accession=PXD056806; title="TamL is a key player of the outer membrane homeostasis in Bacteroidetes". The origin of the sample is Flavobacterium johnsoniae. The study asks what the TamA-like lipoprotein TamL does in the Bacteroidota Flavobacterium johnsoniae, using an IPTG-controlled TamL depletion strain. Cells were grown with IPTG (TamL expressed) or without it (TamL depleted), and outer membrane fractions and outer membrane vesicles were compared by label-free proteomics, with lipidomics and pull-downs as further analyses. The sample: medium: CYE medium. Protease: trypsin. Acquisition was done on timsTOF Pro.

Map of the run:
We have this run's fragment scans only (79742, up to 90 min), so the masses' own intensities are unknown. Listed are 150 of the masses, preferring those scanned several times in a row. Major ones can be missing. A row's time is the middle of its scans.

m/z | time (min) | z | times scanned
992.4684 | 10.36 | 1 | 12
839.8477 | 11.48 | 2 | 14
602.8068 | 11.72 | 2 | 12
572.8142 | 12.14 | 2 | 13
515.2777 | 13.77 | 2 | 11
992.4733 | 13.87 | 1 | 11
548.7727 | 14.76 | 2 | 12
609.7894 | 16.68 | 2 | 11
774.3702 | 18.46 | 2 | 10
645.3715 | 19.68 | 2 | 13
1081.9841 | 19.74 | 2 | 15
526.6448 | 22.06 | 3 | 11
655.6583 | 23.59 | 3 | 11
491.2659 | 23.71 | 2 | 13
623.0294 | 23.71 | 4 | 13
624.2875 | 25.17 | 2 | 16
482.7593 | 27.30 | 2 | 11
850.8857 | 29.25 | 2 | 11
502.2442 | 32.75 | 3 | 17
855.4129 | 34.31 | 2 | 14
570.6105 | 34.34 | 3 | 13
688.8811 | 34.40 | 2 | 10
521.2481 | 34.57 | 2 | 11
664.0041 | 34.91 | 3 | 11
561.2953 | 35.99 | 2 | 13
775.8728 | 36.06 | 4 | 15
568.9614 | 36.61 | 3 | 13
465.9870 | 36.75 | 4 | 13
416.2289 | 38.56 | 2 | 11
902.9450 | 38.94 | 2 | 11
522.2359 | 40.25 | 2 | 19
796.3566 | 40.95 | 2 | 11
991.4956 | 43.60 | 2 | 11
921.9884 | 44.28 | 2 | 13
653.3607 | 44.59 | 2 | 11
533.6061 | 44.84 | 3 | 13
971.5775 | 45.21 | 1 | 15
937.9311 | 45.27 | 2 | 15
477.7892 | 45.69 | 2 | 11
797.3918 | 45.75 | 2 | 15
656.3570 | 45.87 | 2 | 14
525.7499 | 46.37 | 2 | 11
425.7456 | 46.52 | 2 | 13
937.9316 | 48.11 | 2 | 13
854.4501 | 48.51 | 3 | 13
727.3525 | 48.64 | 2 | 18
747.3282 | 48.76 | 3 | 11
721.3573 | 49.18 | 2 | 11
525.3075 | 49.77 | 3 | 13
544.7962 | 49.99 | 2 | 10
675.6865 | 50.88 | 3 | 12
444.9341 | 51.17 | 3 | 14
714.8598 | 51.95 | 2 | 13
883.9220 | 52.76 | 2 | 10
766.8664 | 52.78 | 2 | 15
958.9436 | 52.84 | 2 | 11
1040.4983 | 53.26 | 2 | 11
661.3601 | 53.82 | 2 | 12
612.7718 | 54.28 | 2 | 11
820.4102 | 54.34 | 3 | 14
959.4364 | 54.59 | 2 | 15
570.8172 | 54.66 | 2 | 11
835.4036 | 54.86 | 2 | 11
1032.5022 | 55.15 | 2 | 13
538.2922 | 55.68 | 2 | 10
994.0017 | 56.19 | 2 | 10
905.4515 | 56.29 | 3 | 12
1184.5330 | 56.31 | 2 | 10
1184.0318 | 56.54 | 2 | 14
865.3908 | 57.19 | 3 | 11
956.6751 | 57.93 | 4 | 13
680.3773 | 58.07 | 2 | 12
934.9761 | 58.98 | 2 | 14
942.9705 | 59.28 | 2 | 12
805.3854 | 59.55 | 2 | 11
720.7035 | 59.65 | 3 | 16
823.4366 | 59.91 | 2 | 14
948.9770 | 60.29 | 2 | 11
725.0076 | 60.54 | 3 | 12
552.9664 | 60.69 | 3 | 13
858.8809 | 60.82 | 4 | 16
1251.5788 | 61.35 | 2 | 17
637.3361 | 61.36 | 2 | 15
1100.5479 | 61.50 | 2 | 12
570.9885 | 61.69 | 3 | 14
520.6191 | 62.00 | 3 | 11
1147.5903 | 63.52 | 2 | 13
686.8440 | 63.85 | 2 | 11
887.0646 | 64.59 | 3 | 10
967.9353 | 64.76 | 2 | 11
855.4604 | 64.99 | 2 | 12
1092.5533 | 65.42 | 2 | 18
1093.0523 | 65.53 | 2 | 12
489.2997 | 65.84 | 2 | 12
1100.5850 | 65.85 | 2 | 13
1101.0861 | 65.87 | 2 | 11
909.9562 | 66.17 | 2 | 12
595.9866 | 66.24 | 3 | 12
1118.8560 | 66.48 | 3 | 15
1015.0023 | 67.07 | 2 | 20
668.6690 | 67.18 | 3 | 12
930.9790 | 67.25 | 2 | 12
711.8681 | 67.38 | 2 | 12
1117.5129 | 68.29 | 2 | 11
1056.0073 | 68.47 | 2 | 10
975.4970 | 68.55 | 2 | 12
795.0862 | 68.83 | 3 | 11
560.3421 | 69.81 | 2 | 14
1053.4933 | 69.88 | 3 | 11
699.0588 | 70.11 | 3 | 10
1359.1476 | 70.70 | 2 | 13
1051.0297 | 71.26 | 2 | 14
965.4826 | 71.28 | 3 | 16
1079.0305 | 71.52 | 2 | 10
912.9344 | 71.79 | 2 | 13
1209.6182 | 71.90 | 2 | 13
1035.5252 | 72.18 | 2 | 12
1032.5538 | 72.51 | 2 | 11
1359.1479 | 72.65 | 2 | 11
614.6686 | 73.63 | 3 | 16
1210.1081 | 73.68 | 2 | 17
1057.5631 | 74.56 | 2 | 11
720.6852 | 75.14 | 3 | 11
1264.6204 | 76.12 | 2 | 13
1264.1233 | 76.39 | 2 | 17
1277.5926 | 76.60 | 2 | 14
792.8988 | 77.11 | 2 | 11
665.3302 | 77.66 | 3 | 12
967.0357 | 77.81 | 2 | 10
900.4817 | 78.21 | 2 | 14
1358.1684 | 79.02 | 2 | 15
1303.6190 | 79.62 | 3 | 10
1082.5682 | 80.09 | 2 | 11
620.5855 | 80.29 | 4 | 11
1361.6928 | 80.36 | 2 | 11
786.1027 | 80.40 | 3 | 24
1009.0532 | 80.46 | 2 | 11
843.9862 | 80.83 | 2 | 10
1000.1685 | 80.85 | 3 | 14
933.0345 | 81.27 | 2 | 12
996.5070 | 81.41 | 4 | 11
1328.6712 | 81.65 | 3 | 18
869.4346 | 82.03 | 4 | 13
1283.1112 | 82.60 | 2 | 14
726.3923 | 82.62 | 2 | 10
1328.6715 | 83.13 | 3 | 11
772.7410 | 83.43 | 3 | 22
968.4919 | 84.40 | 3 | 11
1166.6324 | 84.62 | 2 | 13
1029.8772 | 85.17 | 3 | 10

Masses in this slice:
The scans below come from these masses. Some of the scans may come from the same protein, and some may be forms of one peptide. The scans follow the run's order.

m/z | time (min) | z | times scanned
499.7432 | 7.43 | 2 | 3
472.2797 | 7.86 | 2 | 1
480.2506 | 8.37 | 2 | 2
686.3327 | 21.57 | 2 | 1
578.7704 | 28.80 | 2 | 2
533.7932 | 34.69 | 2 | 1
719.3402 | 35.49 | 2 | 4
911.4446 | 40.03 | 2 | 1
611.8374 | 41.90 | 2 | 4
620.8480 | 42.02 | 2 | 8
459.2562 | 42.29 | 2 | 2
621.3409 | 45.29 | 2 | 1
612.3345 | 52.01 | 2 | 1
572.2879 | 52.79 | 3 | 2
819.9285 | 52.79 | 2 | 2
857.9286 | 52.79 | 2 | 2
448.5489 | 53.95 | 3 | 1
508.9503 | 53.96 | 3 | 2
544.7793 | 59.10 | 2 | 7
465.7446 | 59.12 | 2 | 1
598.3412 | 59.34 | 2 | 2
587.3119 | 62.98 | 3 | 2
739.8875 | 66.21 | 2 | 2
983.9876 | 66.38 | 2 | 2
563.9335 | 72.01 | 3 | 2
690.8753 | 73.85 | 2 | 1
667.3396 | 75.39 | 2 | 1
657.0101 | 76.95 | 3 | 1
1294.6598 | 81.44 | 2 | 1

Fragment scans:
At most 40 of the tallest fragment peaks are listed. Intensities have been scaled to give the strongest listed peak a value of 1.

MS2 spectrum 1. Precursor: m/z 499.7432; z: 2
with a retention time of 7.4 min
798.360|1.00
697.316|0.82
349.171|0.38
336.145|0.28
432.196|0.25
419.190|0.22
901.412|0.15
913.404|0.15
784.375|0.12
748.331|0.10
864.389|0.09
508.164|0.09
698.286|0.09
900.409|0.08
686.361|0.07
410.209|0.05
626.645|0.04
ID: VTTAYNDSK
Certainty: 0.90
Competing matches: none
Protein: P-type Zn(2+) transporter (Fjoh_3344, A5FEL0)
Annotated peaks: 349.17 = y3, 697.32 = y6, 798.36 = y7

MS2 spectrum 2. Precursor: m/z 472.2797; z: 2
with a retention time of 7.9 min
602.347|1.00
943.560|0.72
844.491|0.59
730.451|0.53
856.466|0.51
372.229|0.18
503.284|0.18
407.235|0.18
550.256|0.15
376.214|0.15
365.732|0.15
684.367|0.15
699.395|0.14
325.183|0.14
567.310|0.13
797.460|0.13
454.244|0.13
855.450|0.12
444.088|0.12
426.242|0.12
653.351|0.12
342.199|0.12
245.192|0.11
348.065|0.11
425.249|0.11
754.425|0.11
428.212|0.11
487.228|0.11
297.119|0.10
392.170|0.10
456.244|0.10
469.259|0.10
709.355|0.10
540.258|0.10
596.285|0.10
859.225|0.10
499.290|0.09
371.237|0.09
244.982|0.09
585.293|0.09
ID: VNKVNEIK
Certainty: 0.95
Competing matches: none
Protein: P-type Zn(2+) transporter (Fjoh_3344, A5FEL0)
Annotated peaks: 325.18 = b3-NH3, 365.73 = y6^2+, 456.24 = VNEI internal, 503.28 = y4, 602.35 = y5, 684.37 = b6, 730.45 = y6, 797.46 = b7, 844.49 = y7, 943.56 = precursor

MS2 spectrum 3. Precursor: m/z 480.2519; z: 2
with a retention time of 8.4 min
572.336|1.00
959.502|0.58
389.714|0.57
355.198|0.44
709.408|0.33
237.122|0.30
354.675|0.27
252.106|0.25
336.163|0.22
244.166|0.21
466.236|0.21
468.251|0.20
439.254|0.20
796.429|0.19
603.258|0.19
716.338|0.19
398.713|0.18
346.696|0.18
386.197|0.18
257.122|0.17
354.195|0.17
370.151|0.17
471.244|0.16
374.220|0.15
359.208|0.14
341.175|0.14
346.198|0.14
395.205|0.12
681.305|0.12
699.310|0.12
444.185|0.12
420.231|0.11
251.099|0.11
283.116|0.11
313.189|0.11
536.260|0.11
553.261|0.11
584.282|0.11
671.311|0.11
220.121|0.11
ID: YSHTINPK
Certainty: 0.99
Competing matches: none
Protein: FAD:protein FMN transferase (SAMN05444388_1258, A0A1M5W805)
Annotated peaks: 244.17 = y2, 251.10 = b2, 341.18 = y3-NH3, 346.20 = y6-H2O^2+, 346.70 = y6-NH3^2+, 355.20 = y6^2+, 370.15 = b3-H2O, 389.71 = y7-H2O^2+, 398.71 = y7^2+, 466.24 = HTIN internal, 471.24 = precursor-H2O^2+, 572.34 = y5, 584.28 = b5-H2O, 699.31 = b6-NH3, 709.41 = y6, 716.34 = b6, 796.43 = y7

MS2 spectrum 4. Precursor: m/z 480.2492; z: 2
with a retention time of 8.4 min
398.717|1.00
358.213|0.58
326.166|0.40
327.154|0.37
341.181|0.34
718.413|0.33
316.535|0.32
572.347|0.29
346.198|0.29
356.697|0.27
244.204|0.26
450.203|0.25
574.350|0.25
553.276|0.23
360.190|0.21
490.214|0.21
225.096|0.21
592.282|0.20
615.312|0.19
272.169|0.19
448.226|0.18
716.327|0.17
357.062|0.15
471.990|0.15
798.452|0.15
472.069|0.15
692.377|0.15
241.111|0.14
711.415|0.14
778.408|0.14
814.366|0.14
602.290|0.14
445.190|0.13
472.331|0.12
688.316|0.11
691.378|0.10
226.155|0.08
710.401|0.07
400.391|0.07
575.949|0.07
The same precursor as scan 3 and at about the same time. The peaks in common include scan 3's b6, y5 and y7^2+.
ID: YSHTINPK
Certainty: 0.90
Competing matches: none
Protein: FAD:protein FMN transferase (SAMN05444388_1258, A0A1M5W805)
Annotated peaks: 226.16 = y2-H2O, 341.18 = y3-NH3, 346.20 = y6-H2O^2+, 358.21 = y3, 398.72 = y7^2+, 572.35 = y5, 602.29 = b5, 691.38 = y6-H2O, 692.38 = y6-NH3, 716.33 = b6, 778.41 = y7-H2O

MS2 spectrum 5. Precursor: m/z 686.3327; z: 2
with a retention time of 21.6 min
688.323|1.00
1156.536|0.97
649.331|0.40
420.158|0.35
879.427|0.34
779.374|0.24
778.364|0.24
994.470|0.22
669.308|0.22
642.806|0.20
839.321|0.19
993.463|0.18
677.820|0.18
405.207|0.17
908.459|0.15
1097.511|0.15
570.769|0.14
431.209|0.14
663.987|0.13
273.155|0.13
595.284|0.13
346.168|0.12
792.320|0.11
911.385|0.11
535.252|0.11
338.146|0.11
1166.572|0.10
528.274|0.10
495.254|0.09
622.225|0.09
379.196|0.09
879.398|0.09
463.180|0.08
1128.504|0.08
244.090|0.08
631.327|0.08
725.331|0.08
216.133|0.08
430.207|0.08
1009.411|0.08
ID: SKYNTEMIETR
Certainty: 0.99
Competing matches: none
Protein: KDO2-lipid IV(A) lauroyltransferase (SAMN05444388_11431, A0A1M5UKN0)
Annotated peaks: 216.13 = b2, 379.20 = b3, 405.21 = y3, 431.21 = y7-H2O^2+, 649.33 = y5, 677.82 = precursor-NH3^2+, 879.43 = y7, 993.46 = y8, 994.47 = y8 isotope

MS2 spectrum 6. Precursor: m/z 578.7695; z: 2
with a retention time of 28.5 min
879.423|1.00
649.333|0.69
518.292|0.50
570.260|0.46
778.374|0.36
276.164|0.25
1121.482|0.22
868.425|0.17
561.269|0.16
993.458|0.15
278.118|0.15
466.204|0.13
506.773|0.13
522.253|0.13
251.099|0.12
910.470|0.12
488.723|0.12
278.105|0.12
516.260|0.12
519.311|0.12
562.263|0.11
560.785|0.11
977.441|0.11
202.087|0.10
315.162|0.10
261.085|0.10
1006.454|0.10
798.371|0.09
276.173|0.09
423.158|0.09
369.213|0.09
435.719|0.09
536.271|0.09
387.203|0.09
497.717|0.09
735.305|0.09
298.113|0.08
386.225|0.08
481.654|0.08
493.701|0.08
Compared with scan 5, the neutral mass is about 215.13 Da lighter. Shared peaks include that scan's y5, y7 and y8.
ID: YNTEMIETR
Certainty: 0.99
Competing matches: none
Protein: KDO2-lipid IV(A) lauroyltransferase (SAMN05444388_11431, A0A1M5UKN0)
Annotated peaks: 261.09 = b2-NH3, 276.16 = y2, 488.72 = y8-NH3^2+, 518.29 = y4, 570.26 = precursor-NH3^2+, 649.33 = y5, 735.31 = b6-NH3, 778.37 = y6, 879.42 = y7, 993.46 = y8

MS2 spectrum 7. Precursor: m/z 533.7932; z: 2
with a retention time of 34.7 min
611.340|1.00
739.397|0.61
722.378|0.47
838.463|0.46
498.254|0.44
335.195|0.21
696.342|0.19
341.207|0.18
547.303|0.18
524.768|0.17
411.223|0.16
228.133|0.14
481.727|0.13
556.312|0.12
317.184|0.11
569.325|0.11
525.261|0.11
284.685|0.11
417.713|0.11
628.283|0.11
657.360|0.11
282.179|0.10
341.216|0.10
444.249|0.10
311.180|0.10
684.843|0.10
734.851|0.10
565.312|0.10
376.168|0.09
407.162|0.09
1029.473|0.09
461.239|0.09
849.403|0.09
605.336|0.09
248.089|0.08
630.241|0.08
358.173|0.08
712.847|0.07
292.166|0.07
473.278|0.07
ID: EVVQLYTSK
Certainty: 0.99
Competing matches: none
Protein: Beta-glucosidase (SAMN05444388_10933, A0A1M5RWC7)
Annotated peaks: 228.13 = VQ internal, 317.18 = y3-H2O, 335.20 = y3, 341.22 = VQL internal, 411.22 = y7-NH3^2+, 498.25 = y4, 569.33 = b5, 611.34 = y5, 722.38 = y6-NH3, 739.40 = y6, 838.46 = y7

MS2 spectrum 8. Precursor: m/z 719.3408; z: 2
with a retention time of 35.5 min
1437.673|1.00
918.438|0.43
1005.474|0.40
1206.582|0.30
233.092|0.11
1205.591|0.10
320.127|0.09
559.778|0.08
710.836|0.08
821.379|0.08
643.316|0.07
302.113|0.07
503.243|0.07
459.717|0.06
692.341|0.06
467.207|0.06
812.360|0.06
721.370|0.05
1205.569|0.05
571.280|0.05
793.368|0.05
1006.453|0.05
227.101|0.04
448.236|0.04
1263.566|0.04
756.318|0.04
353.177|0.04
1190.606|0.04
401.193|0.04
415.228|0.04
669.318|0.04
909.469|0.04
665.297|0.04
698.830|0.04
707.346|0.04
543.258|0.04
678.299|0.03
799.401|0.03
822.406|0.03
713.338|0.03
ID: TMSISPEEMEKR
Certainty: 0.99
Competing matches: none
Protein: KDO2-lipid IV(A) lauroyltransferase (SAMN05444388_11431, A0A1M5UKN0)
Annotated peaks: 227.10 = PE internal, 233.09 = b2, 302.11 = b3-H2O, 320.13 = b3, 415.23 = y3-NH3, 459.72 = y7^2+, 503.24 = y8^2+, 559.78 = y9^2+, 692.34 = y5, 710.84 = precursor-NH3^2+, 821.38 = y6, 918.44 = y7, 1005.47 = y8, 1205.59 = y10, 1263.57 = b11, 1437.67 = precursor

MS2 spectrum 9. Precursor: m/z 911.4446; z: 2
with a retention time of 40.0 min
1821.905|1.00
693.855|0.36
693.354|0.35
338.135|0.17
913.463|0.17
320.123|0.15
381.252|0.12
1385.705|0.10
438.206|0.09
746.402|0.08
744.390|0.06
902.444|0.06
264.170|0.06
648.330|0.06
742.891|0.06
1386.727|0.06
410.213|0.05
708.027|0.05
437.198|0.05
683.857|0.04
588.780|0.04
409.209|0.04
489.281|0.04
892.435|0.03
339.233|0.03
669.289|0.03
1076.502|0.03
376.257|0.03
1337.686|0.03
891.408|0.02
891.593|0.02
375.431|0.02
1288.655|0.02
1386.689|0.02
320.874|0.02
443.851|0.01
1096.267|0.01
ID: SSYVPLVANDSAEN[Deamidated]KAR
Certainty: 0.70
Competing matches: anything else (prob. 0.30)
Protein: Chemotaxis protein MotB (SAMN05444388_11065, A0A1M5SNU0), if the peptide is right
Annotated peaks: 320.12 = b3-H2O, 338.14 = b3, 381.25 = PLVA internal, 409.21 = a4, 437.20 = b4, 489.28 = y4, 693.35 = y13^2+, 693.86 = y13^2+ isotope, 742.89 = y14^2+, 746.40 = b7, 891.41 = y8, 902.44 = precursor-H2O^2+, 913.46 = b9-H2O, 1076.50 = y10, 1288.66 = y12, 1385.71 = y13, 1821.91 = precursor

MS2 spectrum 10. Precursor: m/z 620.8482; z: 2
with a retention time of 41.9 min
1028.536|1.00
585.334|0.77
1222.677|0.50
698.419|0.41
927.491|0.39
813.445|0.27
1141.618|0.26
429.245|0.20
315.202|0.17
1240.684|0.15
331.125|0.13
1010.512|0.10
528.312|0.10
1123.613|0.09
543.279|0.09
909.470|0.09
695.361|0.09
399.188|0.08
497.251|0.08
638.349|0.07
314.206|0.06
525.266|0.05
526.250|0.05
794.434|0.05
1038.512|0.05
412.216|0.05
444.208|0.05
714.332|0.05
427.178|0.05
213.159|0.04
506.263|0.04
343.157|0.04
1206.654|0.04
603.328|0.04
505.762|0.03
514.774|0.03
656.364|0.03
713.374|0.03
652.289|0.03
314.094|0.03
ID: VLTNDLGVNPAK
Certainty: 0.99
Competing matches: none
Protein: Chemotaxis protein MotB (SAMN05444388_11065, A0A1M5SNU0)
Annotated peaks: 213.16 = b2, 314.21 = b3, 315.20 = y3, 331.13 = TND internal, 412.22 = y4-NH3, 429.25 = y4, 444.21 = LTND internal, 505.76 = y10-H2O^2+, 506.26 = y10-NH3^2+, 514.77 = y10^2+, 525.27 = b5-H2O, 526.25 = b5-NH3, 528.31 = y5, 543.28 = b5, 585.33 = y6, 638.35 = b6-H2O, 656.36 = b6, 698.42 = y7, 794.43 = b8-H2O, 813.45 = y8, 909.47 = b9-NH3, 927.49 = y9, 1028.54 = y10, 1123.61 = y11-H2O, 1141.62 = y11, 1240.68 = precursor

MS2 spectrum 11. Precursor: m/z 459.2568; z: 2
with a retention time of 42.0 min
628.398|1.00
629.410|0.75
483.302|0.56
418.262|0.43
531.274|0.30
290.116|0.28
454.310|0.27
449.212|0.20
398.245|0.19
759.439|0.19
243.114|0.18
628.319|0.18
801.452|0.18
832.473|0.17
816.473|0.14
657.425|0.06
ID: TGMPITGIK
Certainty: 0.90
Competing matches: none
Protein: FAD:protein FMN transferase (SAMN05444388_1258, A0A1M5W805)
Annotated peaks: 290.12 = b3, 418.26 = y4, 628.40 = y6, 759.44 = y7, 816.47 = y8

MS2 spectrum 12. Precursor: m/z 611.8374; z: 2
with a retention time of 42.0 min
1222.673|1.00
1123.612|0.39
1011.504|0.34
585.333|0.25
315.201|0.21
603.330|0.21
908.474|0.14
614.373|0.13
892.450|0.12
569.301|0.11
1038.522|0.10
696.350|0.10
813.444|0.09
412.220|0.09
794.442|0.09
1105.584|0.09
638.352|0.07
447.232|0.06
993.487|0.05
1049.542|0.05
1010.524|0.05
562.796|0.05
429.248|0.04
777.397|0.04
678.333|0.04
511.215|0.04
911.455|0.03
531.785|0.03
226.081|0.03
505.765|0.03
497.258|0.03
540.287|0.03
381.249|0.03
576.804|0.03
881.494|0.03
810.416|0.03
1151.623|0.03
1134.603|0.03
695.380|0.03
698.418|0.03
Against scan 10, this peptide measures about 18.02 Da lighter. Shared peaks include scan 10's y3, y4, y6, y7 and y8. Moved by the same mass, divided by the ion's charge: that scan's b6 to 638.35, y10 to 1010.52, y10^2+ to 505.77, y11 to 1123.61.
ID: VLT[Dehydrated]NDLGVNPAK
Certainty: 0.80
Competing matches: anything else (prob. 0.20)
Protein: Chemotaxis protein MotB (SAMN05444388_11065, A0A1M5SNU0), if the peptide is right
Annotated peaks: 315.20 = y3, 412.22 = y4-NH3, 429.25 = y4, 497.26 = y10-NH3^2+, 505.77 = y10^2+, 585.33 = y6, 603.33 = precursor-NH3^2+, 638.35 = b6, 678.33 = b7-NH3, 695.38 = b7, 698.42 = y7, 794.44 = b8, 813.44 = y8, 908.47 = b9, 993.49 = y10-NH3, 1010.52 = y10, 1105.58 = y11-H2O, 1123.61 = y11, 1222.67 = precursor

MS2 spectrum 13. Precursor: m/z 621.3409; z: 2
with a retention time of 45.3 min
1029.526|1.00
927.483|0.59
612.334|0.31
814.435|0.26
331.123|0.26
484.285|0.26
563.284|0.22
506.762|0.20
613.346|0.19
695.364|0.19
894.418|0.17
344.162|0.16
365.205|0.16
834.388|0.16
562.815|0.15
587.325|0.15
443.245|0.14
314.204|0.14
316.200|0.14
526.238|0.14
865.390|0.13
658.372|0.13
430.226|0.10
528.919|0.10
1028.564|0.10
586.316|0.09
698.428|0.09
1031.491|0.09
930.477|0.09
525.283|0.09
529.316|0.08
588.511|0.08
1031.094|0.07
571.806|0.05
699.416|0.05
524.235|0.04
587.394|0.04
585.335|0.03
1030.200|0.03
Compared with scan 10, the neutral mass is about 0.99 Da heavier. The peaks in common include that scan's b3. Moved by the same mass: that scan's y4 to 430.23, y6 to 586.32, y7 to 699.42, y8 to 814.44, y10 to 1029.53.
ID: VLTNDLGVN[Deamidated]PAK
Certainty: 0.90
Competing matches: none
Protein: Chemotaxis protein MotB (SAMN05444388_11065, A0A1M5SNU0)
Annotated peaks: 314.20 = b3, 430.23 = y4, 563.28 = y11-NH3^2+, 571.81 = y11^2+, 586.32 = y6, 612.33 = precursor-H2O^2+, 695.36 = b7-H2O, 699.42 = y7, 814.44 = y8, 927.48 = b9, 1029.53 = y10

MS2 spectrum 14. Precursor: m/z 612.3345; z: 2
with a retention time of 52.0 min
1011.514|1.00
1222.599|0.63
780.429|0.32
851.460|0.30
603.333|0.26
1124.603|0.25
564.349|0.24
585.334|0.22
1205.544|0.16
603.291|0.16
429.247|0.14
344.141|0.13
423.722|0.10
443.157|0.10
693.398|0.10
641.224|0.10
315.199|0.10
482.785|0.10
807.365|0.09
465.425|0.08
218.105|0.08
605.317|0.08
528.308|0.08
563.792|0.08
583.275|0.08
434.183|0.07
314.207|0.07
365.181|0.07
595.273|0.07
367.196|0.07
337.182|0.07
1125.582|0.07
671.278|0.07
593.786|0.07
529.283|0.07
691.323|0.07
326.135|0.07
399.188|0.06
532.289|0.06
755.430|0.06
Relative to scan 10, this peptide measures about 17.03 Da lighter. The peaks in common include scan 10's b3, y3, y4, y5 and y6. Moved by the same mass: that scan's y10 to 1011.51, y11 to 1124.60.
ID: VLTN[Ammonia-loss]DLGVNPAK
Certainty: 0.70
Competing matches: anything else (prob. 0.30)
Protein: Chemotaxis protein MotB (SAMN05444388_11065, A0A1M5SNU0), if the peptide is right
Annotated peaks: 314.21 = b3, 315.20 = y3, 326.14 = N[Ammonia-loss]DL internal, 429.25 = y4, 528.31 = y5, 585.33 = y6, 603.33 = precursor-H2O^2+, 1011.51 = y10, 1124.60 = y11

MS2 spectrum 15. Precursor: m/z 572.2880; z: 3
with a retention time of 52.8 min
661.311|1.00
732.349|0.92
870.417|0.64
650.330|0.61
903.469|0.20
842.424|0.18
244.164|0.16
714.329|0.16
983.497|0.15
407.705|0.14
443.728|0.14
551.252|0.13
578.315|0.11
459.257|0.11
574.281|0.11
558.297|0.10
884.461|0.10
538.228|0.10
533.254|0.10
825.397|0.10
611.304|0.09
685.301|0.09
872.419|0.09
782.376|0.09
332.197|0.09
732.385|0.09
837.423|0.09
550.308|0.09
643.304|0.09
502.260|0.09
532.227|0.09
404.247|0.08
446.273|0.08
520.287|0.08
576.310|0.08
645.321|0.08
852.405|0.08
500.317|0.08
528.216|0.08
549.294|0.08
ID: KGFVSMYGLASDQSPK
Certainty: 0.90
Competing matches: none
Protein: KDO2-lipid IV(A) lauroyltransferase (SAMN05444388_11431, A0A1M5UKN0)
Annotated peaks: 244.16 = y2, 459.26 = y4, 502.26 = b5-NH3, 574.28 = y5, 643.30 = y6-H2O, 650.33 = b6, 661.31 = y6, 732.35 = y7, 842.42 = a8, 852.41 = b8-H2O, 870.42 = b8, 983.50 = b9

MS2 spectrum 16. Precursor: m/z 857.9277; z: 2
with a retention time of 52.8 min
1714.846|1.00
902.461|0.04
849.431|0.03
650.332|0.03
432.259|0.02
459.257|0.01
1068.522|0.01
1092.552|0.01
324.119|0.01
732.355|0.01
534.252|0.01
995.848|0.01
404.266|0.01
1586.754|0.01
Same neutral mass as scan 15, at another charge and at about the same time. Shared peaks include that scan's b6, y4 and y7.
ID: KGFVSMYGLASDQSPK
Certainty: 0.90
Competing matches: none
Protein: KDO2-lipid IV(A) lauroyltransferase (SAMN05444388_11431, A0A1M5UKN0)
Annotated peaks: 404.27 = a4, 432.26 = b4, 459.26 = y4, 650.33 = b6, 732.36 = y7, 902.46 = y9, 1586.75 = y15, 1714.85 = precursor

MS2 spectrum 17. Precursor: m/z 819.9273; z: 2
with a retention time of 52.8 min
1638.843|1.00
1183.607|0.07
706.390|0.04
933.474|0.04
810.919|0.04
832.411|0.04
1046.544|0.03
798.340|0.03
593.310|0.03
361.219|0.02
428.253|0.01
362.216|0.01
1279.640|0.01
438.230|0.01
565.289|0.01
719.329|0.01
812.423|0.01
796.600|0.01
ID: no confident match

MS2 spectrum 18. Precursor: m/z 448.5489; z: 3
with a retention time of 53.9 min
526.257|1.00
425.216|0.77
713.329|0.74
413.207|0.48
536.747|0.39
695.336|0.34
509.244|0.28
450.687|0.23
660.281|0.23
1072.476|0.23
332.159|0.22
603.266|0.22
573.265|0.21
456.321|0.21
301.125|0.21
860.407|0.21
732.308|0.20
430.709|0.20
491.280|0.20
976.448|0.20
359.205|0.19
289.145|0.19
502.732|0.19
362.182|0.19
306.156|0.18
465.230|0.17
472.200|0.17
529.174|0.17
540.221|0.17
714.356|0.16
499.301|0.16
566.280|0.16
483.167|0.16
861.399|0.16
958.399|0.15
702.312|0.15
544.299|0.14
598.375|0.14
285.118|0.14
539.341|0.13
ID: ISAPDFWNEHK
Certainty: 0.90
Competing matches: none
Protein: UDP-N-acetylglucosamine 2-epimerase (Fjoh_1039, A5FL47)
Annotated peaks: 413.21 = y3, 430.71 = y6^2+, 509.24 = y4-H2O, 536.75 = y8^2+, 695.34 = y5-H2O, 713.33 = y5, 860.41 = y6, 958.40 = y7-NH3, 1072.48 = y8

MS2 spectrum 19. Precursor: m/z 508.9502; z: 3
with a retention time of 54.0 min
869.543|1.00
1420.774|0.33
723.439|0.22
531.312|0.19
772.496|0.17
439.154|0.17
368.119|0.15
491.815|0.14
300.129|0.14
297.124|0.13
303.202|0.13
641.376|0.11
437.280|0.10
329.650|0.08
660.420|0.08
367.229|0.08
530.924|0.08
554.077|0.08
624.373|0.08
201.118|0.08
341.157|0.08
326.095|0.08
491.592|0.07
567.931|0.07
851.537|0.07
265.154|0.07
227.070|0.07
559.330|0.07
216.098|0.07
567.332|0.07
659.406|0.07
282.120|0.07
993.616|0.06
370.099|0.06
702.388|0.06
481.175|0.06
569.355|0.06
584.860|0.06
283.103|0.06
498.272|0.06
ID: NENNALPLKLDGVK
Certainty: 0.99
Competing matches: none
Protein: Beta-glucosidase (SAMN05444388_10933, A0A1M5RWC7)
Annotated peaks: 216.10 = a2, 300.13 = NNA internal, 303.20 = y3, 491.82 = y9^2+, 531.31 = y5, 624.37 = PLKLDG internal, 641.38 = y12^2+, 659.41 = y6, 772.50 = y7, 851.54 = y8-H2O, 869.54 = y8

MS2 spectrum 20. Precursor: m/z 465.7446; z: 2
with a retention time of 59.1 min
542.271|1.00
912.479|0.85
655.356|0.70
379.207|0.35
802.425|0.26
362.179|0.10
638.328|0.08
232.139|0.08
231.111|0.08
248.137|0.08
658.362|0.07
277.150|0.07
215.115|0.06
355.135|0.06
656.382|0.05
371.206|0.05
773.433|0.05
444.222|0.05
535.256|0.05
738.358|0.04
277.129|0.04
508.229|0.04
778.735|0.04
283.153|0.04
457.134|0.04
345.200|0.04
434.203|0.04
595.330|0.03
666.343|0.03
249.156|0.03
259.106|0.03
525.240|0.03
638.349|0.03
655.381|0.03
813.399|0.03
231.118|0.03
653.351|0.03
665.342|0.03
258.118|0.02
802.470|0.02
ID: QFIYFGR
Certainty: 0.99
Competing matches: none
Protein: Uncharacterized protein (SAMN05444388_11023, A0A1M5SJM9)
Annotated peaks: 215.12 = y2-NH3, 232.14 = y2, 248.14 = a2, 259.11 = b2-NH3, 362.18 = y3-NH3, 371.21 = b3-H2O, 379.21 = y3, 525.24 = y4-NH3, 535.26 = b4-NH3, 542.27 = y4, 638.33 = y5-NH3, 655.36 = y5, 738.36 = b6-H2O, 802.43 = y6

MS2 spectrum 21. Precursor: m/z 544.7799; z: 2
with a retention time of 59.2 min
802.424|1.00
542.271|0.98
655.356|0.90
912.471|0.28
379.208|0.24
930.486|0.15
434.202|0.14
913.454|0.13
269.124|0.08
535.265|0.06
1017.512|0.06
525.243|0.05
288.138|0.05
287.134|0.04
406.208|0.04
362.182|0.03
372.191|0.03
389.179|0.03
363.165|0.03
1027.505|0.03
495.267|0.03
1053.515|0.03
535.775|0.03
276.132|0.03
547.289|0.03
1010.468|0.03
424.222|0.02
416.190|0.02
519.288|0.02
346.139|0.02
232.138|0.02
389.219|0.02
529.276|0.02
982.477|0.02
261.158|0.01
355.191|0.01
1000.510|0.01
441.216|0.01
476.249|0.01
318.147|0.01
Relative to scan 20, this peptide measures about 158.07 Da heavier. The peaks in common include scan 20's y2, y3, y4, y5 and y6.
ID: ASQFIYFGR
Certainty: 0.99
Competing matches: none
Protein: Uncharacterized protein (SAMN05444388_11023, A0A1M5SJM9)
Annotated peaks: 232.14 = y2, 261.16 = FI internal, 269.12 = b3-H2O, 276.13 = QF internal, 287.13 = b3, 362.18 = y3-NH3, 363.17 = SQF internal, 379.21 = y3, 389.22 = QFI internal, 406.21 = a4, 416.19 = b4-H2O, 424.22 = FIY internal, 434.20 = b4, 476.25 = SQFI internal, 519.29 = a5, 525.24 = y4-NH3, 529.28 = b5-H2O, 535.78 = precursor-H2O^2+, 542.27 = y4, 547.29 = b5, 655.36 = y5, 802.42 = y6, 913.45 = y7-NH3, 930.49 = y7, 1017.51 = y8

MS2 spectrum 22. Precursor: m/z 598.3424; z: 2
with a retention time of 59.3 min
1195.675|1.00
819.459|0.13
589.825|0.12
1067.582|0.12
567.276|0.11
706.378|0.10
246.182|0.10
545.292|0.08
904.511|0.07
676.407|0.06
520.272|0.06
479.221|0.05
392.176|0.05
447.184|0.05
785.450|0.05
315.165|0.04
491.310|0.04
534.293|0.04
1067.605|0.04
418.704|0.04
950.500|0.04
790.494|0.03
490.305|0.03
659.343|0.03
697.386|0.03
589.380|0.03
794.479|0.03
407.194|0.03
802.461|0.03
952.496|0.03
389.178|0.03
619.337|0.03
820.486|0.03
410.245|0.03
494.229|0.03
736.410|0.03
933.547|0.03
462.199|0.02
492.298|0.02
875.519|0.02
ID: KYDLSVIMVK
Certainty: 0.99
Competing matches: none
Protein: KDO2-lipid IV(A) lauroyltransferase (SAMN05444388_11431, A0A1M5UKN0)
Annotated peaks: 246.18 = y2, 389.18 = b3-H2O, 407.19 = b3, 490.31 = y4, 520.27 = b4, 534.29 = y9^2+, 589.38 = y5, 589.83 = precursor-NH3^2+, 676.41 = y6, 706.38 = b6, 819.46 = b7, 904.51 = y8, 950.50 = b8, 1067.58 = y9, 1195.68 = precursor

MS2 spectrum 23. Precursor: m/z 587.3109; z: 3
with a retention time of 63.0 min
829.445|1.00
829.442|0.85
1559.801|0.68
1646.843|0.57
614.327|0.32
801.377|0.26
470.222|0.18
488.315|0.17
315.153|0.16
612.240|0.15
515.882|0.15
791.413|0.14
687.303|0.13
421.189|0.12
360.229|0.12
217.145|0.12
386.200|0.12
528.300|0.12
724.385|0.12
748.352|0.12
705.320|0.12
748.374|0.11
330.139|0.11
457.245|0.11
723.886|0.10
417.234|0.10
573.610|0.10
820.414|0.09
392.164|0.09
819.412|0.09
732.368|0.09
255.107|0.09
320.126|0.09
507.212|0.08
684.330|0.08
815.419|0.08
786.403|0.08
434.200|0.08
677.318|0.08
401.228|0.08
ID: ISNAFGDLLPEDKVNK
Certainty: 0.99
Competing matches: none
Protein: P-type Zn(2+) transporter (Fjoh_3344, A5FEL0)
Annotated peaks: 360.23 = y3, 386.20 = b4, 470.22 = PEDK internal, 488.32 = y4, 528.30 = y9^2+, 614.33 = y11^2+, 677.32 = a7, 687.30 = b7-H2O, 705.32 = b7, 801.38 = b8-NH3, 815.42 = y15-NH3^2+, 829.44 = y7, 1559.80 = y14, 1646.84 = y15

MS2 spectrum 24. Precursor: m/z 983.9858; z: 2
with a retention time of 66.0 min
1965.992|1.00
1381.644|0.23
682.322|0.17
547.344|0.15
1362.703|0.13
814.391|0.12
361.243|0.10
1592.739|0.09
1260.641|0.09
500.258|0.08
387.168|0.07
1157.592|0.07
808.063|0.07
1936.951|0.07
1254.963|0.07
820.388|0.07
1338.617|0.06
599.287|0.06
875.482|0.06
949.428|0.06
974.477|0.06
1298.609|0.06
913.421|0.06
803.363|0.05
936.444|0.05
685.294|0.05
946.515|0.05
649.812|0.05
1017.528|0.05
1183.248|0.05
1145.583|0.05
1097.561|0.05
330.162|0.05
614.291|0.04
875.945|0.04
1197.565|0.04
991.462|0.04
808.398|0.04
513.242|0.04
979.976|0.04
ID: unidentified
Several fragments fit a peptide of similar m/z: GM[Oxidation]ISLSTNEAADNVSVTLK (2+, m/z 983.49): 361.24 = y3, 547.34 = y5, 820.39 = b8, 875.48 = y8, 946.52 = y9, 949.43 = b9, 1260.64 = y12

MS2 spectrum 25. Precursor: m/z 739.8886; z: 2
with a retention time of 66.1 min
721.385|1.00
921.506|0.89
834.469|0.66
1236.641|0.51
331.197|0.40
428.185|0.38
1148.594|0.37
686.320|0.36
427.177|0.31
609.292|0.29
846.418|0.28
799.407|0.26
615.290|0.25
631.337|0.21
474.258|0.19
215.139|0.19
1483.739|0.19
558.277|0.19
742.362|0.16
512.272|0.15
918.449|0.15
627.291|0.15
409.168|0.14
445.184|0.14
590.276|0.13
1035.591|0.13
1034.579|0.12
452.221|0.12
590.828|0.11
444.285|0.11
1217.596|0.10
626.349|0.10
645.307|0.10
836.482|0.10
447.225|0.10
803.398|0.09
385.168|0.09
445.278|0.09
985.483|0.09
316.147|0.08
ID: EISDLSIYNLPSK
Certainty: 0.99
Competing matches: none
Protein: Electron transport protein SCO1/SenC (Fjoh_2416, A5FH72)
Annotated peaks: 215.14 = a2, 331.20 = y3, 427.18 = b4-H2O, 444.29 = y4, 558.28 = b5, 627.29 = b6-H2O, 645.31 = b6, 721.39 = y6, 834.47 = y7, 921.51 = y8, 1034.58 = y9, 1035.59 = y9 isotope, 1148.59 = b10, 1236.64 = y11

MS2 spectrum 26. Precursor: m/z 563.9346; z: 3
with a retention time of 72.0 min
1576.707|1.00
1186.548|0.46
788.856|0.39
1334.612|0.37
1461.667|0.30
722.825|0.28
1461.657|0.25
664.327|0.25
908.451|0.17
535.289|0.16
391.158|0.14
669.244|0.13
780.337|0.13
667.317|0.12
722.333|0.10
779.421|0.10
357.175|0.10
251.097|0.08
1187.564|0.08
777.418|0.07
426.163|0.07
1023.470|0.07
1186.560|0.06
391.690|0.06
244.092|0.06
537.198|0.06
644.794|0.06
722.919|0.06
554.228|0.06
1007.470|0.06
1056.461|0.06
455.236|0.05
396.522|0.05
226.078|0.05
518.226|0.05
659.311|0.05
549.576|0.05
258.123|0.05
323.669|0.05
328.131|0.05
ID: IDQFYDMIEKEMK
Certainty: 0.99
Competing matches: none
Protein: Chemotaxis protein MotB (SAMN05444388_11065, A0A1M5SNU0)
Annotated peaks: 244.09 = DQ internal, 323.67 = y5-H2O^2+, 357.18 = b3, 391.16 = DQF internal, 426.16 = FYD internal, 518.23 = EKEM internal, 535.29 = y4, 664.33 = y5, 667.32 = b5, 722.33 = y11-H2O^2+, 722.83 = y11-NH3^2+, 777.42 = y6, 780.34 = y12-NH3^2+, 788.86 = y12^2+, 908.45 = y7, 1023.47 = y8, 1186.55 = y9, 1461.67 = y11, 1576.71 = y12

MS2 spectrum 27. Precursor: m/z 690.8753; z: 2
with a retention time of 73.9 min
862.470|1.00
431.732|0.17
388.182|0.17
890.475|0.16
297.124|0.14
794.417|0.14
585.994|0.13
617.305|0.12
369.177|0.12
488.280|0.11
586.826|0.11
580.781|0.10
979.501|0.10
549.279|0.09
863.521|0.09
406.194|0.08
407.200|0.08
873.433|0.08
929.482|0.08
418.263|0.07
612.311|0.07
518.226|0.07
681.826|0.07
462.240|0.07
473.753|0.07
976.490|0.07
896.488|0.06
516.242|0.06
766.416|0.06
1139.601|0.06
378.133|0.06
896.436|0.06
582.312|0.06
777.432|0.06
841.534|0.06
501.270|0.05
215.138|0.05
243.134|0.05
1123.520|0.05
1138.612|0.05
ID: EIYLPAFEATVK
Certainty: 0.90
Competing matches: none
Protein: Beta-glucosidase (SAMN05444388_10933, A0A1M5RWC7)
Annotated peaks: 215.14 = a2, 243.13 = b2, 388.18 = b3-H2O, 406.19 = b3, 418.26 = y4, 431.73 = y8^2+, 488.28 = y9^2+, 501.27 = b4-H2O, 516.24 = PAFEA internal, 862.47 = y8, 1138.61 = y10

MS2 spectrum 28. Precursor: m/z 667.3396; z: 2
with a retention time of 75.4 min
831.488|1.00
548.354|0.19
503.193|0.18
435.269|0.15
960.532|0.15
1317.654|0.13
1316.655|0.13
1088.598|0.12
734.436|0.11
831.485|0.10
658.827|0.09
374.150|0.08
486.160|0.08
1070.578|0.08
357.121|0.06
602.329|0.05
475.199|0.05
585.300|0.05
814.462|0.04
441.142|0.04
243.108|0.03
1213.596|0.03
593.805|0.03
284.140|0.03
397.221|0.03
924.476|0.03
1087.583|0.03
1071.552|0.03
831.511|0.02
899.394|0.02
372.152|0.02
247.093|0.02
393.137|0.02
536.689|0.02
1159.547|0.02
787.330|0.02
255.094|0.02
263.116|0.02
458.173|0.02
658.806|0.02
ID: MNQEPWLFLR
Certainty: 0.99
Competing matches: none
Protein: Electron transport protein SCO1/SenC (Fjoh_2416, A5FH72)
Annotated peaks: 243.11 = NQ internal, 284.14 = PW internal, 357.12 = b3-NH3, 372.15 = NQE internal, 374.15 = b3, 397.22 = PWL internal, 435.27 = y3, 475.20 = a4, 486.16 = b4-NH3, 503.19 = b4, 548.35 = y4, 658.83 = precursor-NH3^2+, 734.44 = y5, 814.46 = y6-NH3, 831.49 = y6, 899.39 = b7, 960.53 = y7, 1070.58 = y8-H2O, 1071.55 = y8-NH3, 1088.60 = y8, 1159.55 = b9

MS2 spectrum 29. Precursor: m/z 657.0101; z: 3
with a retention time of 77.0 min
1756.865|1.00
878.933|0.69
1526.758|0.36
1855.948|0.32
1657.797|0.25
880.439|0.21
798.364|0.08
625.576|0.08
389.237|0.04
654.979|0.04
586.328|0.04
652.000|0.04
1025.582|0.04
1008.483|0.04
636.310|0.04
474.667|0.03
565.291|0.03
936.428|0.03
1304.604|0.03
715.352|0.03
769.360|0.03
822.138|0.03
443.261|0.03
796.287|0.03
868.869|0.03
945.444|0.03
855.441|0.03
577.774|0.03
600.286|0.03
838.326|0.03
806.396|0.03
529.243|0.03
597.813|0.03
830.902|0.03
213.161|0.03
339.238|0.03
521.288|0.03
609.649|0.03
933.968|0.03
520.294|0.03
ID: IVVMPKIDQFYDMIEK
Certainty: 0.99
Competing matches: none
Protein: Chemotaxis protein MotB (SAMN05444388_11065, A0A1M5SNU0)
Annotated peaks: 213.16 = b2, 339.24 = PKI internal, 389.24 = y3, 443.26 = b4, 586.33 = b10^2+, 715.35 = y11^2+, 798.36 = y6, 878.93 = y14^2+, 945.44 = y7, 1526.76 = y12, 1657.80 = y13, 1756.87 = y14, 1855.95 = y15

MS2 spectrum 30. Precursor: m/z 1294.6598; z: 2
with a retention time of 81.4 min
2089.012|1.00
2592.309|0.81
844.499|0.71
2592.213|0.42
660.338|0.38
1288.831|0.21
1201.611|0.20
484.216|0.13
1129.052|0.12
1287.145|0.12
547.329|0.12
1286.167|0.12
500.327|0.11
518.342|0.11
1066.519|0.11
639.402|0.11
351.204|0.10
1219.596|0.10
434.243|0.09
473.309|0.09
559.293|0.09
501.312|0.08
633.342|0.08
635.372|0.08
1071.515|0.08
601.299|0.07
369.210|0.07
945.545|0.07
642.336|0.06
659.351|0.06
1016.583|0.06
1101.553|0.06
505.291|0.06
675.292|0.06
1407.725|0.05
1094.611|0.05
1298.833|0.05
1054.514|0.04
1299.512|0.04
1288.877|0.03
ID: SVTVIC[Carbamidomethyl]PNAEIADAMATPISIMGVK
Certainty: 0.90
Competing matches: none
Protein: FAD:protein FMN transferase (SAMN05444388_1258, A0A1M5W805)
Annotated peaks: 369.21 = b4-H2O, 434.24 = y4, 547.33 = y5, 660.34 = b6, 844.50 = y8, 945.55 = y9, 1016.58 = y10, 1071.52 = b10, 1101.55 = y21^2+, 1201.61 = y23^2+, 2089.01 = y20

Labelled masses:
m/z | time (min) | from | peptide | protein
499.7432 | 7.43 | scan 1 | VTTAYNDSK | P-type Zn(2+) transporter (A5FEL0)
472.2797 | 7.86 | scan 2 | VNKVNEIK | P-type Zn(2+) transporter (A5FEL0)
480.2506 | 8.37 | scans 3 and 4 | YSHTINPK | FAD:protein FMN transferase (A0A1M5W805)
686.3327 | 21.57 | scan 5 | SKYNTEMIETR | KDO2-lipid IV(A) lauroyltransferase (A0A1M5UKN0)
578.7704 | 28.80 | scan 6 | YNTEMIETR | KDO2-lipid IV(A) lauroyltransferase (A0A1M5UKN0)
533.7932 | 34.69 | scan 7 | EVVQLYTSK | Beta-glucosidase (A0A1M5RWC7)
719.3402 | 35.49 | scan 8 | TMSISPEEMEKR | KDO2-lipid IV(A) lauroyltransferase (A0A1M5UKN0)
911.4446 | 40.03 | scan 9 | SSYVPLVANDSAEN[Deamidated]KAR (uncertain) | Chemotaxis protein MotB (A0A1M5SNU0), if the peptide is right
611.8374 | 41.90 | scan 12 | VLT[Dehydrated]NDLGVNPAK (uncertain) | Chemotaxis protein MotB (A0A1M5SNU0), if the peptide is right
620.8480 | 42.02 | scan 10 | VLTNDLGVNPAK | Chemotaxis protein MotB (A0A1M5SNU0)
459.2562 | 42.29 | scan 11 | TGMPITGIK | FAD:protein FMN transferase (A0A1M5W805)
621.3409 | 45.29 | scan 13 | VLTNDLGVN[Deamidated]PAK | Chemotaxis protein MotB (A0A1M5SNU0)
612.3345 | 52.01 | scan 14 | VLTN[Ammonia-loss]DLGVNPAK (uncertain) | Chemotaxis protein MotB (A0A1M5SNU0), if the peptide is right
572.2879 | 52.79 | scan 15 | KGFVSMYGLASDQSPK | KDO2-lipid IV(A) lauroyltransferase (A0A1M5UKN0)
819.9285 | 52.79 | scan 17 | unknown | -
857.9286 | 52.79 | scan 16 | KGFVSMYGLASDQSPK | KDO2-lipid IV(A) lauroyltransferase (A0A1M5UKN0)
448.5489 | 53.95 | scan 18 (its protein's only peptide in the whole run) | ISAPDFWNEHK | UDP-N-acetylglucosamine 2-epimerase (A5FL47) (rests on one peptide)
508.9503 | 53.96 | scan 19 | NENNALPLKLDGVK | Beta-glucosidase (A0A1M5RWC7)
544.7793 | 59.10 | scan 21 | ASQFIYFGR | Uncharacterized protein (A0A1M5SJM9)
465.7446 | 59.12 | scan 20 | QFIYFGR | Uncharacterized protein (A0A1M5SJM9)
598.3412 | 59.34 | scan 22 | KYDLSVIMVK | KDO2-lipid IV(A) lauroyltransferase (A0A1M5UKN0)
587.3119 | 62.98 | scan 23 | ISNAFGDLLPEDKVNK | P-type Zn(2+) transporter (A5FEL0)
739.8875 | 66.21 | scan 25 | EISDLSIYNLPSK | Electron transport protein SCO1/SenC (A5FH72)
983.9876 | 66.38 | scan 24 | unknown | -
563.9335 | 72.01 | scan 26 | IDQFYDMIEKEMK | Chemotaxis protein MotB (A0A1M5SNU0)
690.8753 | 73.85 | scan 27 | EIYLPAFEATVK | Beta-glucosidase (A0A1M5RWC7)
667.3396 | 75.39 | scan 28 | MNQEPWLFLR | Electron transport protein SCO1/SenC (A5FH72)
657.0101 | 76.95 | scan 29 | IVVMPKIDQFYDMIEK | Chemotaxis protein MotB (A0A1M5SNU0)
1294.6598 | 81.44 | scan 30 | SVTVIC[Carbamidomethyl]PNAEIADAMATPISIMGVK | FAD:protein FMN transferase (A0A1M5W805)

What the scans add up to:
- Scans 1, 2 and 23: 3 peptides of P-type Zn(2+) transporter (Fjoh_3344, A5FEL0). These scans cover residues 245-253 and 526-546 of its 663 residues.
- Scans 3, 4, 11 and 30: 3 peptides of FAD:protein FMN transferase (SAMN05444388_1258, A0A1M5W805). These scans cover residues 236-277 of its 309 residues.
- Scans 5, 6, 8, 15, 16 and 22: 5 peptides of KDO2-lipid IV(A) lauroyltransferase (SAMN05444388_11431, A0A1M5UKN0). These scans cover residues 83-94, 158-168, 180-195 and 222-231 of its 290 residues.
- Scans 7, 19 and 27: 3 peptides of Beta-glucosidase (SAMN05444388_10933, A0A1M5RWC7). These scans cover residues 223-234, 374-387 and 663-671 of its 745 residues.
- Scans 10, 13, 26 and 29: 3 peptides of Chemotaxis protein MotB (SAMN05444388_11065, A0A1M5SNU0). These scans cover residues 215-226 and 255-273 of its 277 residues. Scans 9, 12 and 14 may belong here too.
- Scans 20 and 21: 2 peptides of Uncharacterized protein (SAMN05444388_11023, A0A1M5SJM9). These scans cover residues 59-67 of its 170 residues.
- Scans 25 and 28: 2 peptides of Electron transport protein SCO1/SenC (Fjoh_2416, A5FH72). These scans cover residues 33-45 and 125-134 of its 199 residues.